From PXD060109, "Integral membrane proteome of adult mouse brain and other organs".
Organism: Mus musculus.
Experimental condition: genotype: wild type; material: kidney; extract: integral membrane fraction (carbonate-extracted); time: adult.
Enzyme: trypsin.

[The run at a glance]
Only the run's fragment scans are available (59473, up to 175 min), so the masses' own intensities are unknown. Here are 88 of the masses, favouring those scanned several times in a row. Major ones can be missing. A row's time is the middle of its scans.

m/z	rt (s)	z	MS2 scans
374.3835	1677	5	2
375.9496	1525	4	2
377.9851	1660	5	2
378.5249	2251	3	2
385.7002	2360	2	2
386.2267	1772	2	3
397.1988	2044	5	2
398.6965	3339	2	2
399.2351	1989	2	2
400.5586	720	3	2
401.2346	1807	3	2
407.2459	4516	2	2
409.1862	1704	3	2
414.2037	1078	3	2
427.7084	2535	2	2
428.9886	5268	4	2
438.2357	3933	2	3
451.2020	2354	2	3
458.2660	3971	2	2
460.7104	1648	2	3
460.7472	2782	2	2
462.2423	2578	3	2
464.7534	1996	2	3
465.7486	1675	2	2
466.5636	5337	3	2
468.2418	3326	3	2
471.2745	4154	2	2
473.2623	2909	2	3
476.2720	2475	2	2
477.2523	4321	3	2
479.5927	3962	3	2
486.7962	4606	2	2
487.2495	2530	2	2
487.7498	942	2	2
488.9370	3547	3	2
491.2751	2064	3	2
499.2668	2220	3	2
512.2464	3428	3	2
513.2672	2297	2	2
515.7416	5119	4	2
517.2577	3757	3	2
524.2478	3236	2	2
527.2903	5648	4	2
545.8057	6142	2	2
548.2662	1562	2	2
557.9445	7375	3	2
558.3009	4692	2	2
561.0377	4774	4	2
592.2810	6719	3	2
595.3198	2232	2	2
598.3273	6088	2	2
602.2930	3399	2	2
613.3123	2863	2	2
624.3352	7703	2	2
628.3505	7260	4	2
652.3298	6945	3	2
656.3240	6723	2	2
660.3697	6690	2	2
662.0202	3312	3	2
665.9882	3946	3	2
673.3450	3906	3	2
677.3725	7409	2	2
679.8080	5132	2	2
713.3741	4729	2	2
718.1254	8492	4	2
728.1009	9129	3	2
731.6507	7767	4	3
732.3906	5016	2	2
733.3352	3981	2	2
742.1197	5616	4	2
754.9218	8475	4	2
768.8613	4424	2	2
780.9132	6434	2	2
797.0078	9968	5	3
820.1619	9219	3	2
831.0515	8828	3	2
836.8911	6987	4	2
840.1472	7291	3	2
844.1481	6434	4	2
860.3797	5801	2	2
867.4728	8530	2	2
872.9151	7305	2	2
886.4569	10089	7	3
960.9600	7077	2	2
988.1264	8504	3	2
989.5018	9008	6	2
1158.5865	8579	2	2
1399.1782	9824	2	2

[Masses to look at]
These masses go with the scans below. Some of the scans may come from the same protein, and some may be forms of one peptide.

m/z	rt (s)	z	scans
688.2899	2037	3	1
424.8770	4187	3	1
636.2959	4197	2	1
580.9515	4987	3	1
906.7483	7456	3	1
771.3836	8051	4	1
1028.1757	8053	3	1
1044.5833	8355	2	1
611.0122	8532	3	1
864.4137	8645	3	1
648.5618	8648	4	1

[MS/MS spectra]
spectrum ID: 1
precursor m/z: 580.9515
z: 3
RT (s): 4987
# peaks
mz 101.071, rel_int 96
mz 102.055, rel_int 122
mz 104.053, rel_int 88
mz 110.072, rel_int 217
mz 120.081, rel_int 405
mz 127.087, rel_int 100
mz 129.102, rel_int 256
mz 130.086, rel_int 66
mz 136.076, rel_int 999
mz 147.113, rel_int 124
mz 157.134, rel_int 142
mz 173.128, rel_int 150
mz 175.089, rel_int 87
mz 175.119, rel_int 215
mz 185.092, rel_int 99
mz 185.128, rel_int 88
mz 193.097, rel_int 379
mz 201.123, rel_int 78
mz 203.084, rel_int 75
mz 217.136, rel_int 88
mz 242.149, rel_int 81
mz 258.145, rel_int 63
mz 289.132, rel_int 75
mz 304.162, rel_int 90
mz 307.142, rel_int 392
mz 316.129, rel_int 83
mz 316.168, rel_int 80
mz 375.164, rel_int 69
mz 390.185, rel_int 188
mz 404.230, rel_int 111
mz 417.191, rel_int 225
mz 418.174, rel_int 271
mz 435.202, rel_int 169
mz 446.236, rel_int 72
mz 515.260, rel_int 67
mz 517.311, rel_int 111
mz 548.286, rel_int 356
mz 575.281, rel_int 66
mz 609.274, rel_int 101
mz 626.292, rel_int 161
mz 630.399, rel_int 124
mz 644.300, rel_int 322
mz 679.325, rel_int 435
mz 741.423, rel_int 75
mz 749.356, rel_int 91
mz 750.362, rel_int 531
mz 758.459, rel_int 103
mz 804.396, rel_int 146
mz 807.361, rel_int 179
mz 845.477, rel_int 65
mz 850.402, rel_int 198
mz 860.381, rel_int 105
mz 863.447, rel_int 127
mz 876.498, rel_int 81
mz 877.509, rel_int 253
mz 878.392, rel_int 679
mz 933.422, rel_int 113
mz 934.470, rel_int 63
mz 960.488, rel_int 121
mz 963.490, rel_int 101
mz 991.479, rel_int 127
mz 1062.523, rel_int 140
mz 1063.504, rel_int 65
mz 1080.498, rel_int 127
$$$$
Hits:
#1 ETRQEYALAMIQC[Carbamidomethyl]K 0.99
Source protein: V-type proton ATPase subunit H (Atp6v1h, Q8BVE3)
Labelled peaks:
101.07 → imm(Q)
102.06 → a1+
104.05 → imm(M)
129.10 → y1-H2O+
130.09 → y1-NH3+
136.08 → imm(Y)
147.11 → y1+
157.13 → int(AL-CO)
175.09 → int(AM-CO)
185.13 → int(AL)
203.08 → int(AM)
242.15 → int(IQ)
289.13 → y2-H2O+
307.14 → y2+
316.17 → int(LAM)
417.19 → y3-H2O+
418.17 → y3-NH3+
435.20 → y3+
515.26 → b4+
548.29 → y4+
575.28 → prec-NH3+++
626.29 → b5-H2O+
644.30 → b5+
679.33 → y5+
750.36 → y6+
807.36 → b6+
850.40 → a7+
860.38 → b7-H2O+
863.45 → y7+
878.39 → b7+
963.49 → a8+
991.48 → b8+
1062.52 → b9+

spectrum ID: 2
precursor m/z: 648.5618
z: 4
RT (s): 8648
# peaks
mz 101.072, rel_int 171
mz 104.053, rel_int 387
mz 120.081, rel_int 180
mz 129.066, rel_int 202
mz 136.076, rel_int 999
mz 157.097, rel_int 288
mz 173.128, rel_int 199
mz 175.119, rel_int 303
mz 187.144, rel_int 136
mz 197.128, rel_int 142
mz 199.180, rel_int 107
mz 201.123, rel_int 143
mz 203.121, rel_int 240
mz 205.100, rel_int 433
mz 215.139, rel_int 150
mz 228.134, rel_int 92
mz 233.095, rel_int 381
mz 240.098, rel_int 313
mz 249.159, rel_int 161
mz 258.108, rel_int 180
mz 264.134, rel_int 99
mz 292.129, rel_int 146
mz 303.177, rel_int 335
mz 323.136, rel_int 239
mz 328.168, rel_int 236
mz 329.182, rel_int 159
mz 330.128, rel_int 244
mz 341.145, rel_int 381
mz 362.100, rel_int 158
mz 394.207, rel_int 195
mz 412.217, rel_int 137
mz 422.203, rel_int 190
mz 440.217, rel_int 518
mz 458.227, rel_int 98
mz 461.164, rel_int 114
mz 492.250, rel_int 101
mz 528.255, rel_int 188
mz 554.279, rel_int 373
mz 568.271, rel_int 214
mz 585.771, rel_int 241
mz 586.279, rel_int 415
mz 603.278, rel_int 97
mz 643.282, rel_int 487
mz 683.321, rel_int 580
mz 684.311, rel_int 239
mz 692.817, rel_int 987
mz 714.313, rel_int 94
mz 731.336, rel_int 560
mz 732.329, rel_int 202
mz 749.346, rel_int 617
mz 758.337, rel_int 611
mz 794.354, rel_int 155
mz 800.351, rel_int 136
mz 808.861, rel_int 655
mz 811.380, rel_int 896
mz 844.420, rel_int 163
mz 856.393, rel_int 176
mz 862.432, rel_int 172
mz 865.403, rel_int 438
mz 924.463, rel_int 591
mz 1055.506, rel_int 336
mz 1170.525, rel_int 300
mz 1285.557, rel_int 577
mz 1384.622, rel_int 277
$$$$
Hits:
#1 EQTVQYILTMVDDMLQENHQR 0.99
Source protein: V-type proton ATPase subunit H (Atp6v1h, Q8BVE3)
Labelled peaks:
101.07 → imm(Q)
104.05 → imm(M)
136.08 → imm(Y)
173.13 → int(TV-CO)
175.12 → y1+
187.14 → int(LT-CO)
197.13 → int(LT-H2O)
201.12 → int(TV)
205.10 → int(TM-CO)
215.14 → int(LT)
228.13 → int(VQ)
233.10 → int(TM)
240.10 → b2-H2O+
258.11 → b2+
264.13 → int(QY-CO)
292.13 → int(QY)
303.18 → y2+
329.18 → int(QTV)
330.13 → int(VDD)
341.15 → b3-H2O+
362.10 → int(DDM)
440.22 → b4-H2O+
458.23 → b4+
528.26 → y8++
554.28 → y4+
568.27 → b5-H2O+
585.77 → y9++
586.28 → b5+
643.28 → y10++
683.32 → y5+
692.82 → y11++
731.34 → b6-H2O+
749.35 → b6+
758.34 → y12++
794.35 → y6-NH3+
800.35 → y13-NH3++
808.86 → y13++
811.38 → y6+
844.42 → b7-H2O+
856.39 → y14-H2O++
862.43 → b7+
865.40 → y14++
924.46 → y7+
1055.51 → y8+
1170.53 → y9+
1285.56 → y10+
1384.62 → y11+

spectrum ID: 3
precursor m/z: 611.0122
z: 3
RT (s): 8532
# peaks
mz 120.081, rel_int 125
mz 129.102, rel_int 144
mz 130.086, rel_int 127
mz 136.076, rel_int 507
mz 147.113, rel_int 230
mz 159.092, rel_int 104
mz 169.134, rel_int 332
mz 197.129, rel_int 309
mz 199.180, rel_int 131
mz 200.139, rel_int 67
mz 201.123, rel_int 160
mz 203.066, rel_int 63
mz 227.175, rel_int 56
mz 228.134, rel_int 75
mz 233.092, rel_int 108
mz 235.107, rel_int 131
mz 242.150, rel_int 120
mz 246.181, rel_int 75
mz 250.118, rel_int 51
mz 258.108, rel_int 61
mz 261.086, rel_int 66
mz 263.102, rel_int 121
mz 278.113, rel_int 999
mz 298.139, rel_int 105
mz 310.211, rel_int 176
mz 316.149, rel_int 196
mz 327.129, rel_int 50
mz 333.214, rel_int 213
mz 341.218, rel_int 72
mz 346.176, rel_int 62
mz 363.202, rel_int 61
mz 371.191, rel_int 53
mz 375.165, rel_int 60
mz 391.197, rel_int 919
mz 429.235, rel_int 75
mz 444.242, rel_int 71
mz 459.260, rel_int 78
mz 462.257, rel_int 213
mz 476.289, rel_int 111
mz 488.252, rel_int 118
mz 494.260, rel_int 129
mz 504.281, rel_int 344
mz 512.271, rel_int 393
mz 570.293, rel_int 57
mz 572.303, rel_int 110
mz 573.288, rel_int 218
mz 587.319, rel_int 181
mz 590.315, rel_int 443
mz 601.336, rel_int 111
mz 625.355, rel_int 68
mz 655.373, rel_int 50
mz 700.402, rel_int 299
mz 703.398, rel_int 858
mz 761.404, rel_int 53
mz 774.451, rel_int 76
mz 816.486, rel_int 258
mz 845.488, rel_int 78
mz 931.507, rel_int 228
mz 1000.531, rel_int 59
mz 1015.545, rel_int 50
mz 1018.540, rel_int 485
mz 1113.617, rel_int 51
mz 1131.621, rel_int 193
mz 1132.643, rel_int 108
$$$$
Hits:
#1 YNIIPVLSDILQESVK 0.99
Source protein: V-type proton ATPase subunit H (Atp6v1h, Q8BVE3)
Labelled peaks:
129.10 → y1-H2O+
130.09 → y1-NH3+
136.08 → imm(Y)
147.11 → y1+
169.13 → int(PV-CO)
197.13 → int(PV)
199.18 → int(II-CO)
200.14 → int(NI-CO)
201.12 → int(LS)
203.07 → int(SD)
227.18 → int(II)
228.13 → int(NI)
242.15 → int(LQ)
246.18 → y2+
250.12 → a2+
258.11 → int(QE)
261.09 → b2-NH3+
278.11 → b2+
298.14 → int(LSD-H2O)
310.21 → int(IPV)
316.15 → int(LSD)
333.21 → y3+
341.22 → int(NII)
363.20 → a3+
371.19 → int(LQE)
391.20 → b3+
429.24 → int(LSDI)
444.24 → y4-H2O+
462.26 → y4+
476.29 → a4+
504.28 → b4+
512.27 → int(PVLSD)
572.30 → y5-H2O+
573.29 → y5-NH3+
590.32 → y5+
601.34 → b5+
625.36 → int(PVLSDI)
655.37 → y12-H2O++
700.40 → b6+
703.40 → y6+
816.49 → y7+
931.51 → y8+
1000.53 → y9-H2O+
1015.55 → b9+
1018.54 → y9+
1113.62 → y10-H2O+
1131.62 → y10+

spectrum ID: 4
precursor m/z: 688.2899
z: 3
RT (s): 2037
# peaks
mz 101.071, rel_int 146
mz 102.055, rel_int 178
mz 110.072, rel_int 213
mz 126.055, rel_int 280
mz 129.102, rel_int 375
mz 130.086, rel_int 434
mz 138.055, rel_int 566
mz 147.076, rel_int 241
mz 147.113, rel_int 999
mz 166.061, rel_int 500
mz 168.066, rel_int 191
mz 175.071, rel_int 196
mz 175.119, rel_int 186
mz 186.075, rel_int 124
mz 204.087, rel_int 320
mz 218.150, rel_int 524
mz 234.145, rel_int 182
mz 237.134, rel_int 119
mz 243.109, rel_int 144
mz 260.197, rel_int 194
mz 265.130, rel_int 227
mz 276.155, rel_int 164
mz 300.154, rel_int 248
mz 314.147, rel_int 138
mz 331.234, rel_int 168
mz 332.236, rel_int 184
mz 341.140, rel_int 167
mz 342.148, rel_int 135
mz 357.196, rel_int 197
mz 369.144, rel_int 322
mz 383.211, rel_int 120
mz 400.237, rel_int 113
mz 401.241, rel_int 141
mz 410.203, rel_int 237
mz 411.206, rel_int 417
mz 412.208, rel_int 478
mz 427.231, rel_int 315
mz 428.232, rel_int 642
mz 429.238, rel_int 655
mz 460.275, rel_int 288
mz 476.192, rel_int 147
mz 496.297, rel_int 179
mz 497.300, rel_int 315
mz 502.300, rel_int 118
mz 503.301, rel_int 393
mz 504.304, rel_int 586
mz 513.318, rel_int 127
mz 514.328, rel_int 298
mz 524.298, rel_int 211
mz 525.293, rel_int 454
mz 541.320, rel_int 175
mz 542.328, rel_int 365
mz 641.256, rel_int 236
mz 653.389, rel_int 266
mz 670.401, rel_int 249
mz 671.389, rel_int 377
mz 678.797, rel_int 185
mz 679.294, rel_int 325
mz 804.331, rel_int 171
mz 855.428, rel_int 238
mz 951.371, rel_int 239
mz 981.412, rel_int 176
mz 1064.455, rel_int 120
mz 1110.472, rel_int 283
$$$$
Hits:
#1 SSEDKQEM[Oxidation]LQTEGSQC[Trioxidation]AK 0.40
Source protein: V-type proton ATPase subunit H (Atp6v1h, Q8BVE3), if the peptide is right
Labelled peaks:
101.07 → imm(Q)
102.06 → imm(E)
129.10 → y1-H2O+
130.09 → y1-NH3+
147.08 → a2+
147.11 → y1+
175.07 → b2+
218.15 → y2+
369.14 → y3+
476.19 → b8++
641.26 → y6+
804.33 → b7+
951.37 → b8+
1064.46 → b9+

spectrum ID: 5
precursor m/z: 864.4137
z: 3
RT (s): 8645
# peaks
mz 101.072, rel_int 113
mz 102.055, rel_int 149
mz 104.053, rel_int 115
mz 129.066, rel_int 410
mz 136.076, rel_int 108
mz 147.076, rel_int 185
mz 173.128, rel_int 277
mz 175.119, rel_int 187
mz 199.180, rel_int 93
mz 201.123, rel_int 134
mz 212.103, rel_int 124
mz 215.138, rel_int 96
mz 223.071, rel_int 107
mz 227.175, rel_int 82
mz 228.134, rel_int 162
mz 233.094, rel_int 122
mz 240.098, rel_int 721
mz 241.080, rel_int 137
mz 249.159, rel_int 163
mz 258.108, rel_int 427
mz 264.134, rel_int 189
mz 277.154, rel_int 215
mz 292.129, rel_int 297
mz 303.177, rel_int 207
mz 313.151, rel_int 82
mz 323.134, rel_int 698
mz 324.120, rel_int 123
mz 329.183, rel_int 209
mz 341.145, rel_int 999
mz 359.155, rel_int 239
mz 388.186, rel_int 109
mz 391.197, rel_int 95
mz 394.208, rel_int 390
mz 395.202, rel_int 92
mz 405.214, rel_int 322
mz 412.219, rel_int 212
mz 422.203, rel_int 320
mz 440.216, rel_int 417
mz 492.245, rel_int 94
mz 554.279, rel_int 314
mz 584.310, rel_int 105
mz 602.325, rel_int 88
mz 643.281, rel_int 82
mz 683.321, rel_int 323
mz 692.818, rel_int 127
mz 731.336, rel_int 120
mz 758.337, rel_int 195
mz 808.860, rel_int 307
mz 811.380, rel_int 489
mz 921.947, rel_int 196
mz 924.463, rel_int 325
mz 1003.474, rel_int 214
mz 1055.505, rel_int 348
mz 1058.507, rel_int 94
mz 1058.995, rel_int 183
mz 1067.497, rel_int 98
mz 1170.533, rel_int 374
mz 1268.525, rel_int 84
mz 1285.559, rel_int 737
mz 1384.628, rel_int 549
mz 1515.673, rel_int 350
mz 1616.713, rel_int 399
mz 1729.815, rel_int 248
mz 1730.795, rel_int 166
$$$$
Same neutral mass as scan 2, at another charge and at about the same time. The peaks in common include scan 2's y8+, y9+, y10+, y10++, y11+, y11++, y12++ and y13++.
Hits:
#1 EQTVQYILTMVDDMLQENHQR 0.99
Source protein: V-type proton ATPase subunit H (Atp6v1h, Q8BVE3)
Labelled peaks:
101.07 → imm(Q)
102.06 → a1+
104.05 → imm(M)
136.08 → imm(Y)
173.13 → int(TV-CO)
175.12 → y1+
199.18 → int(IL-CO)
201.12 → int(TV)
215.14 → int(LT)
227.18 → int(IL)
228.13 → int(VQ)
233.09 → int(TM)
240.10 → b2-H2O+
241.08 → b2-NH3+
249.16 → int(YI-CO)
258.11 → b2+
264.13 → int(QY-CO)
277.15 → int(YI)
292.13 → int(QY)
303.18 → y2+
329.18 → int(QTV)
341.15 → b3-H2O+
359.16 → b3+
391.20 → int(VQY)
405.21 → int(QYI)
440.22 → b4-H2O+
492.25 → int(TVQY)
554.28 → y4+
643.28 → y10++
683.32 → y5+
692.82 → y11++
731.34 → b6-H2O+
758.34 → y12++
808.86 → y13++
811.38 → y6+
921.95 → y15++
924.46 → y7+
1003.47 → y16++
1055.51 → y8+
1058.51 → y17-H2O++
1059.00 → y17-NH3++
1067.50 → y17++
1170.53 → y9+
1268.53 → y10-NH3+
1285.56 → y10+
1384.63 → y11+
1515.67 → y12+
1616.71 → y13+

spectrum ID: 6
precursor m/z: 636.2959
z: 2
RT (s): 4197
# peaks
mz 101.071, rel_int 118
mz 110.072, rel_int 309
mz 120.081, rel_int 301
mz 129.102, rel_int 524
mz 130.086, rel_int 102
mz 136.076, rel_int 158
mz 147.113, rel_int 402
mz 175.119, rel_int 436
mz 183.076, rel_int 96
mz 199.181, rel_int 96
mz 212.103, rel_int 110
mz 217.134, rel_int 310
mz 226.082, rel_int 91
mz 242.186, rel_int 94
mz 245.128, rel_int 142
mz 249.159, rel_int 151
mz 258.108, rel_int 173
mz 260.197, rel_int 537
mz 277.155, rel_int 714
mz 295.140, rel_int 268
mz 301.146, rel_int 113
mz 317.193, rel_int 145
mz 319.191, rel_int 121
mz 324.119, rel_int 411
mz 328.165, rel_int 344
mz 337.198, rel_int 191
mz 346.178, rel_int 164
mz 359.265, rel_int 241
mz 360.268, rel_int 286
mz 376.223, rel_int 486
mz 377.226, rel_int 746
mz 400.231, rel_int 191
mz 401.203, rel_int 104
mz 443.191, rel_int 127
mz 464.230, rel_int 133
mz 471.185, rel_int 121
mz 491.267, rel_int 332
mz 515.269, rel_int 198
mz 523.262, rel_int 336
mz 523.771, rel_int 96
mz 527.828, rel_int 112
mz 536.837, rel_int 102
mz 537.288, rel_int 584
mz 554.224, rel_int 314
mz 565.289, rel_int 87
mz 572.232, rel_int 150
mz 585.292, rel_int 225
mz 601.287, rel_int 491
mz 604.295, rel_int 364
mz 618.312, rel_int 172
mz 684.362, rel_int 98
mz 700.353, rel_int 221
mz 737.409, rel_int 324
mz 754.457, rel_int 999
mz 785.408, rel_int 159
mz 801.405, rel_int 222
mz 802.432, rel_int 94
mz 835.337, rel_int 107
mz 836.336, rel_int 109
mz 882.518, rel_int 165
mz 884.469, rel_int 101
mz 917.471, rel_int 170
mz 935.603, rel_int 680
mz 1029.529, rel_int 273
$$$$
Hits:
#1 [Gln->pyro-Glu]-QDPFTVHM[Oxidation]AAR 0.99
Source protein: V-type proton ATPase subunit H (Atp6v1h, Q8BVE3)
Labelled peaks:
101.07 → imm(Q)
110.07 → imm(H)
120.08 → imm(F)
175.12 → y1+
301.15 → y5++
317.19 → y3+
324.12 → b3+
328.17 → int(PFT-H2O)
346.18 → int(PFT)
400.23 → y4-CH4SO+
401.20 → y7++
443.19 → a4+
464.23 → y4+
471.19 → b4+
491.27 → y9-CH4SO++
523.26 → y9++
537.29 → y5-CH4SO+
554.22 → b5-H2O+
572.23 → b5+
601.29 → y5+
604.30 → prec-CH4SO++
700.35 → y6+
737.41 → y7-CH4SO+
801.41 → y7+
884.47 → y8-CH4SO+

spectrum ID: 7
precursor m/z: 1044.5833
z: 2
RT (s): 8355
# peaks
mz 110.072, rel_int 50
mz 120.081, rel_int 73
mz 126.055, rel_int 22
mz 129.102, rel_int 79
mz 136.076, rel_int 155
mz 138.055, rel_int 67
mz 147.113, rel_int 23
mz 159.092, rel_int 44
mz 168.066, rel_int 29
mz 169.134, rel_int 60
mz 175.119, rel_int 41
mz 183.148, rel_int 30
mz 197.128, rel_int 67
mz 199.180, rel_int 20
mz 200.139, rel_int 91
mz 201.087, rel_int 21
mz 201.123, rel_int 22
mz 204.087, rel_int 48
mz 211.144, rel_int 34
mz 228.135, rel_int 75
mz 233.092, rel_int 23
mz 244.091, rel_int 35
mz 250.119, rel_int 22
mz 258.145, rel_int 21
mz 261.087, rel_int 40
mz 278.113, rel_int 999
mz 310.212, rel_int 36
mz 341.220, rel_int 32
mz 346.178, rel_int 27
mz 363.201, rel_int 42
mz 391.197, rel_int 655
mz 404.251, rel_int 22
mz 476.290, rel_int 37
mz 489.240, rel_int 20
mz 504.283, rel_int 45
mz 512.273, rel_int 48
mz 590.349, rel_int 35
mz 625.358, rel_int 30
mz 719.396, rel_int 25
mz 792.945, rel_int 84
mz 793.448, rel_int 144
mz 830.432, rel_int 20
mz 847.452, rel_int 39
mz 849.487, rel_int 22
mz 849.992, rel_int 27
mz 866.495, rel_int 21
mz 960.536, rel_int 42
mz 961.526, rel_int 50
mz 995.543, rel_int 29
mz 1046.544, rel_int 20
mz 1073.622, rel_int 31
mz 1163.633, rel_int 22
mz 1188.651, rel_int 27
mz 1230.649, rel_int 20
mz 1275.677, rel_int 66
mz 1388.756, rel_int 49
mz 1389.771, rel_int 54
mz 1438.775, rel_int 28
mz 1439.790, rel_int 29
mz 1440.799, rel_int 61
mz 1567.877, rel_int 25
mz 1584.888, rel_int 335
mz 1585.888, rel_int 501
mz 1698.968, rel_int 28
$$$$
Compared with scan 3, this peptide measures about 257.14 Da heavier. Shared peaks include scan 3's b2+, b3+, b4+ and y1+. Moved by the same mass: scan 3's y3+ to 590.35 (y5+ here), y4+ to 719.40 (y6+ here), y5+ to 847.45 (y7+ here), y6+ to 960.54 (y8+ here), y7+ to 1073.62 (y9+ here).
Hits:
#1 YNIIPVLSDILQESVKEK 0.99
Source protein: V-type proton ATPase subunit H (Atp6v1h, Q8BVE3)
Labelled peaks:
129.10 → y1-H2O+
136.08 → imm(Y)
147.11 → y1+
169.13 → int(PV-CO)
183.15 → int(IP-CO)
197.13 → int(PV)
200.14 → int(NI-CO)
201.12 → int(LS)
211.14 → int(IP)
228.14 → int(NI)
250.12 → a2+
258.15 → y2-H2O+
261.09 → b2-NH3+
278.11 → b2+
310.21 → int(IPV)
341.22 → int(NII)
363.20 → a3+
391.20 → b3+
404.25 → y3+
476.29 → a4+
504.28 → b4+
512.27 → int(PVLSD)
590.35 → y5+
625.36 → int(PVLSDI)
719.40 → y6+
792.95 → y14++
793.45 → y14++ M+1
830.43 → y7-NH3+
847.45 → y7+
849.49 → y15++
849.99 → y15++ M+1
960.54 → y8+
1073.62 → y9+
1188.65 → y10+
1275.68 → y11+
1388.76 → y12+
1389.77 → y12+ M+1
1584.89 → y14+
1585.89 → y14+ M+1

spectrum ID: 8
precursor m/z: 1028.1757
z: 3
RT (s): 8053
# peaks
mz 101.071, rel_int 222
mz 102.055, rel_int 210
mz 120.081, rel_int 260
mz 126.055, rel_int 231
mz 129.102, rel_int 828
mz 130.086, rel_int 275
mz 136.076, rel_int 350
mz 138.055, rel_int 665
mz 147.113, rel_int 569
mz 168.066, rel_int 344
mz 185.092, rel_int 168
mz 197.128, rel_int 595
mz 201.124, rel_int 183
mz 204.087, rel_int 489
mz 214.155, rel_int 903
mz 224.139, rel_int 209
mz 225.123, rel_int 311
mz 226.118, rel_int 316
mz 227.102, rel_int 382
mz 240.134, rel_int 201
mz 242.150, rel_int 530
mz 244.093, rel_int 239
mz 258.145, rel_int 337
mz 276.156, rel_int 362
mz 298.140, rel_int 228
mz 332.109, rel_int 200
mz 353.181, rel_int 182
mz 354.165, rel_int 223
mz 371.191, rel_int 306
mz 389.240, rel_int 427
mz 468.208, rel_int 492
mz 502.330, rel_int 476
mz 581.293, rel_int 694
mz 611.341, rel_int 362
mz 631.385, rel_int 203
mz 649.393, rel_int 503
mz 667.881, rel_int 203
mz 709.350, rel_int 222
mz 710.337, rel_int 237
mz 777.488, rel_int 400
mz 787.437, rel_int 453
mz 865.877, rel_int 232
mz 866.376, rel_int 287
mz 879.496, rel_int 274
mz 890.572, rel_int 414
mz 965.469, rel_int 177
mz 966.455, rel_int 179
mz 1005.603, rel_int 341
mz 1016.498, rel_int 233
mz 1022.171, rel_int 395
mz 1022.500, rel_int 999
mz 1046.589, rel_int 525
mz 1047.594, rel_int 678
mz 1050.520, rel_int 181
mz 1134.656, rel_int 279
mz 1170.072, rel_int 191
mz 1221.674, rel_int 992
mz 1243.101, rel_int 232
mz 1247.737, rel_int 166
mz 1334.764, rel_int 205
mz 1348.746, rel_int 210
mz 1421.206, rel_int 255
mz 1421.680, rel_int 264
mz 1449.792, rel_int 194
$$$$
Hits:
#1 QLENLEQQKYDDEDISEDIKFLLEK 0.99
Source protein: V-type proton ATPase subunit H (Atp6v1h, Q8BVE3)
Labelled peaks:
101.07 → a1+
102.06 → imm(E)
120.08 → imm(F)
129.10 → y1-H2O+
130.09 → y1-NH3+
136.08 → imm(Y)
147.11 → y1+
201.12 → int(IS)
214.16 → a2+
224.14 → b2-H2O+
225.12 → b2-NH3+
242.15 → b2+
244.09 → int(EN)
258.15 → y2-H2O+
276.16 → y2+
332.11 → int(SED)
353.18 → b3-H2O+
354.17 → b3-NH3+
371.19 → b3+
389.24 → y3+
468.21 → b4-NH3+
502.33 → y4+
581.29 → b5-NH3+
611.34 → y10++
631.39 → y5-H2O+
649.39 → y5+
667.88 → y11++
709.35 → b6-H2O+
710.34 → b6-NH3+
777.49 → y6+
865.88 → b14-H2O++
866.38 → b14-NH3++
890.57 → y7+
965.47 → b8-H2O+
966.46 → b8-NH3+
1005.60 → y8+
1022.17 → prec-H2O+++
1022.50 → prec-NH3+++
1050.52 → y17++
1134.66 → y9+
1170.07 → y19-NH3++
1221.67 → y10+
1243.10 → y20++
1334.76 → y11+
1421.21 → y23++
1449.79 → y12+

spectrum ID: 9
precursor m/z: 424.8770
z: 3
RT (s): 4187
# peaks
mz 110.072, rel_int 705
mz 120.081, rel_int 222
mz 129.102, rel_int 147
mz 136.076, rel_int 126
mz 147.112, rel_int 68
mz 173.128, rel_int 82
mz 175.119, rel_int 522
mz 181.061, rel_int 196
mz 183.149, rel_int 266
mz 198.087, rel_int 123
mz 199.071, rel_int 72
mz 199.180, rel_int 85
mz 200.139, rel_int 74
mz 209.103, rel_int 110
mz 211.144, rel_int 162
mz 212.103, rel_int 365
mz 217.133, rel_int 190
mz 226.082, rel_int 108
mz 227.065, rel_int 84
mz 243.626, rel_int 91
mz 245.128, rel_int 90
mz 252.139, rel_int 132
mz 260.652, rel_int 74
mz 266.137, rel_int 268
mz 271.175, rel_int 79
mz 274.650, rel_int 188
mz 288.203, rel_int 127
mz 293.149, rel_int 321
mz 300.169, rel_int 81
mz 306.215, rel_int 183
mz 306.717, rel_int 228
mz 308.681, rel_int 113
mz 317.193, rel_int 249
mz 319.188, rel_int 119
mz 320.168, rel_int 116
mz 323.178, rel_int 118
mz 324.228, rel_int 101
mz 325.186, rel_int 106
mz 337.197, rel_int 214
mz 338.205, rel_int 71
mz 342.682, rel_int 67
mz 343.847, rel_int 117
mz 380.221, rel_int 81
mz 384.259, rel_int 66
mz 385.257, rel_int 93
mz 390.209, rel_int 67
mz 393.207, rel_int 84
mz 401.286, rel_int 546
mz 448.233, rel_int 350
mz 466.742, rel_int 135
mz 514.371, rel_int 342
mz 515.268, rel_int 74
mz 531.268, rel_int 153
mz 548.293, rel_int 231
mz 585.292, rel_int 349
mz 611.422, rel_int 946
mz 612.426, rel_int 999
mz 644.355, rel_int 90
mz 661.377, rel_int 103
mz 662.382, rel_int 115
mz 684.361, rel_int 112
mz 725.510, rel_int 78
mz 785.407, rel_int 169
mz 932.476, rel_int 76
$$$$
Hits:
#1 QDPFTVHMAAR 0.99
Source protein: V-type proton ATPase subunit H (Atp6v1h, Q8BVE3)
Labelled peaks:
110.07 → imm(H)
120.08 → imm(F)
175.12 → y1+
226.08 → b2-H2O+
227.07 → b2-NH3+
293.15 → y5++
300.17 → y3-NH3+
317.19 → y3+
342.68 → y6++
343.85 → y9+++
393.21 → y7++
448.23 → y4+
466.74 → y8++
515.27 → y9++
585.29 → y5+
684.36 → y6+
785.41 → y7+
932.48 → y8+
Apparently also in the isolation window: KAHPNLPILIR, charge 3, m/z 424.60; its peaks: b2+ 200.14, y2+ 288.20, b3+ 337.20, y3+ 401.29, y4+ 514.37, b5+ 548.29, y5+ 611.42, b6+ 661.38

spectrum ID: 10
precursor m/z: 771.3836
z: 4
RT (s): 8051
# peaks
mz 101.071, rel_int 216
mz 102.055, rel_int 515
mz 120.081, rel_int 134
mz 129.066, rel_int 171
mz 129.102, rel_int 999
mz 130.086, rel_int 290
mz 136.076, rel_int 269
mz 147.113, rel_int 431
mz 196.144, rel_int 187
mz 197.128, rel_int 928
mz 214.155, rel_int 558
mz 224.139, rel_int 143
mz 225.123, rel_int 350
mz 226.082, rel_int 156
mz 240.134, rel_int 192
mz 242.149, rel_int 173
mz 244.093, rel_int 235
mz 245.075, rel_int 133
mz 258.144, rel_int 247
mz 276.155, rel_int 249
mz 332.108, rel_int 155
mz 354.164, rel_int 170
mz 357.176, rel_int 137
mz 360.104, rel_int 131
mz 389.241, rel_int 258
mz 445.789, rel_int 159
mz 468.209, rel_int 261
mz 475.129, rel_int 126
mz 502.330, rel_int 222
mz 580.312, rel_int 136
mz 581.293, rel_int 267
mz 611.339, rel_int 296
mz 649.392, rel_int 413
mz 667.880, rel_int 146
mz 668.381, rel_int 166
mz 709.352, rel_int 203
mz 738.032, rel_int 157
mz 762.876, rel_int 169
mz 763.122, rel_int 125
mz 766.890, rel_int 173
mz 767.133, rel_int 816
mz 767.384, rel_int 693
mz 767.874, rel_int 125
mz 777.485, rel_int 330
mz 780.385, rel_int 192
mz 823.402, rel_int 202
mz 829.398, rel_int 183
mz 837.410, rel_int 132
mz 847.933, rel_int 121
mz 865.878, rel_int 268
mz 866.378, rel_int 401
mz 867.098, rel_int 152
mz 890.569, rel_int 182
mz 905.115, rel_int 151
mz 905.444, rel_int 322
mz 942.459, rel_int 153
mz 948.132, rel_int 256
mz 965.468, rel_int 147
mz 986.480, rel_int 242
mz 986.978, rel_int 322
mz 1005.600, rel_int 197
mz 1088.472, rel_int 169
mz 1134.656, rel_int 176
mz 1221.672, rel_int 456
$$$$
The same neutral mass as scan 8, in a different charge state and at about the same time. Shared peaks include scan 8's y4+, y5+, y6+, y7+, y8+, y10+, y10++ and y11++.
Hits:
#1 QLENLEQQKYDDEDISEDIKFLLEK 0.99
Source protein: V-type proton ATPase subunit H (Atp6v1h, Q8BVE3)
Labelled peaks:
101.07 → a1+
102.06 → imm(E)
120.08 → imm(F)
129.10 → y1-H2O+
130.09 → y1-NH3+
136.08 → imm(Y)
147.11 → y1+
214.16 → a2+
224.14 → b2-H2O+
225.12 → b2-NH3+
226.08 → int(EN-H2O)
242.15 → b2+
244.09 → int(EN)
245.08 → int(DE)
258.14 → y2-H2O+
276.16 → y2+
332.11 → int(SED)
354.16 → b3-NH3+
357.18 → int(LEN)
360.10 → int(DDE)
389.24 → y3+
445.79 → y7++
468.21 → b4-NH3+
475.13 → int(DDED)
502.33 → y4+
580.31 → b5-H2O+
581.29 → b5-NH3+
611.34 → y10++
649.39 → y5+
667.88 → y11++
668.38 → y11++ M+1
709.35 → b6-H2O+
766.89 → prec-H2O++++
767.13 → prec-NH3++++
767.38 → prec-NH3++++ M+1
777.49 → y6+
837.41 → b7-H2O+
865.88 → b14-H2O++
866.38 → b14-NH3++
890.57 → y7+
965.47 → b8-H2O+
986.48 → y16++
986.98 → y16++ M+1
1005.60 → y8+
1088.47 → b18-NH3++
1221.67 → y10+

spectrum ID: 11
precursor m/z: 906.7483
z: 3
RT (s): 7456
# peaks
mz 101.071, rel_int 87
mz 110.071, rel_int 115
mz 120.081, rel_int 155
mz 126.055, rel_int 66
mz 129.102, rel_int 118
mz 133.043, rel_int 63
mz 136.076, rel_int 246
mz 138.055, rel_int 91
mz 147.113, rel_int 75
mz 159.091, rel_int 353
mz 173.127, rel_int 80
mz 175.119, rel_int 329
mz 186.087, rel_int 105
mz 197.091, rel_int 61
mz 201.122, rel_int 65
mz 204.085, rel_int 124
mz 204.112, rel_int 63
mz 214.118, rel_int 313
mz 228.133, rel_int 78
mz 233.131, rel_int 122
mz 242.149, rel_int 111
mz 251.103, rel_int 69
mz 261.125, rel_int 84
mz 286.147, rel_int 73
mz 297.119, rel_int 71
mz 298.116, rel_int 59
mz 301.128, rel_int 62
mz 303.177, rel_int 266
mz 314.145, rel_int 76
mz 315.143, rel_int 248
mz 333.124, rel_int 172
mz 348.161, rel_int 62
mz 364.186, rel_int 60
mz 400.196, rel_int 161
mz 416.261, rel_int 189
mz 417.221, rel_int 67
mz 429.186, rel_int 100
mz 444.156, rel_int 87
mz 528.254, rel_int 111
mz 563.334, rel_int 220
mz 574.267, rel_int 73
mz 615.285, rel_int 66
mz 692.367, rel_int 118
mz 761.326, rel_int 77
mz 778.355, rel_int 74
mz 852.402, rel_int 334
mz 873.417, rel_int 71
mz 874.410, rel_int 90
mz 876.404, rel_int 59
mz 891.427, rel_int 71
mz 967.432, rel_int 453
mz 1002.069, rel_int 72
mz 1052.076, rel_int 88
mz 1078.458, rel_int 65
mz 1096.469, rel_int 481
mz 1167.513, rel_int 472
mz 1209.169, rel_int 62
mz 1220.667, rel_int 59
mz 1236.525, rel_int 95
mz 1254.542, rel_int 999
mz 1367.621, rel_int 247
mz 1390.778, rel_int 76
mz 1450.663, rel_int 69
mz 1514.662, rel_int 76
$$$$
Hits:
#1 VNWQSYLQGQM[Oxidation]ISAEDC[Carbamidomethyl]EFIQR 0.99
Source protein: V-type proton ATPase subunit H (Atp6v1h, Q8BVE3)
Labelled peaks:
101.07 → imm(Q)
120.08 → imm(F)
133.04 → imm(C(cam))
136.08 → imm(Y)
159.09 → imm(W)
173.13 → int(IS-CO)
175.12 → y1+
186.09 → int(QG)
197.09 → b2-NH3+
201.12 → int(IS)
214.12 → b2+
233.13 → int(M[Oxidation]I-CO)
242.15 → int(LQ)
251.10 → int(SY)
261.13 → int(M[Oxidation]I)
286.15 → y2-NH3+
301.13 → int(NW)
303.18 → y2+
314.15 → int(QGQ)
315.14 → int(WQ)
333.12 → int(GQM[Oxidation])
348.16 → int(M[Oxidation]IS)
364.19 → int(SYL)
400.20 → b3+
416.26 → y3+
429.19 → int(NWQ)
528.25 → b4+
563.33 → y4+
615.29 → b5+
692.37 → y5+
761.33 → b6-NH3+
778.36 → b6+
852.40 → y6+
873.42 → b7-H2O+
874.41 → b7-NH3+
891.43 → b7+
967.43 → y7+
1078.46 → y8-H2O+
1096.47 → y8+
1167.51 → y9+
1236.53 → y10-H2O+
1254.54 → y10+
1367.62 → y11+
1450.66 → y12-CH4SO+
1514.66 → y12+

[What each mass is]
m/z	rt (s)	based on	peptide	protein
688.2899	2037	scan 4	SSEDKQEM[Oxidation]LQTEGSQC[Trioxidation]AK (only a guess)	Atp6v1h, if the peptide is right
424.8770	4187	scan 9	QDPFTVHMAAR	Atp6v1h
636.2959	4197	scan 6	[Gln->pyro-Glu]-QDPFTVHM[Oxidation]AAR	Atp6v1h
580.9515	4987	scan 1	ETRQEYALAMIQC[Carbamidomethyl]K	Atp6v1h
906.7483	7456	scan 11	VNWQSYLQGQM[Oxidation]ISAEDC[Carbamidomethyl]EFIQR	Atp6v1h
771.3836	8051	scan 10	QLENLEQQKYDDEDISEDIKFLLEK	Atp6v1h
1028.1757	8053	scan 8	QLENLEQQKYDDEDISEDIKFLLEK	Atp6v1h
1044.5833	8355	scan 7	YNIIPVLSDILQESVKEK	Atp6v1h
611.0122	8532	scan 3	YNIIPVLSDILQESVK	Atp6v1h
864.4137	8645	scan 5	EQTVQYILTMVDDMLQENHQR	Atp6v1h
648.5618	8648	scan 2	EQTVQYILTMVDDMLQENHQR	Atp6v1h

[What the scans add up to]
- Scans 1, 2, 3, 5, 6, 7, 8, 9, 10 and 11: 7 peptides of V-type proton ATPase subunit H (Atp6v1h, Q8BVE3). These scans cover residues 31-52, 87-107, 133-143, 263-280, 300-313 and 317-341 of its 483 residues. Scan 4 may belong here too.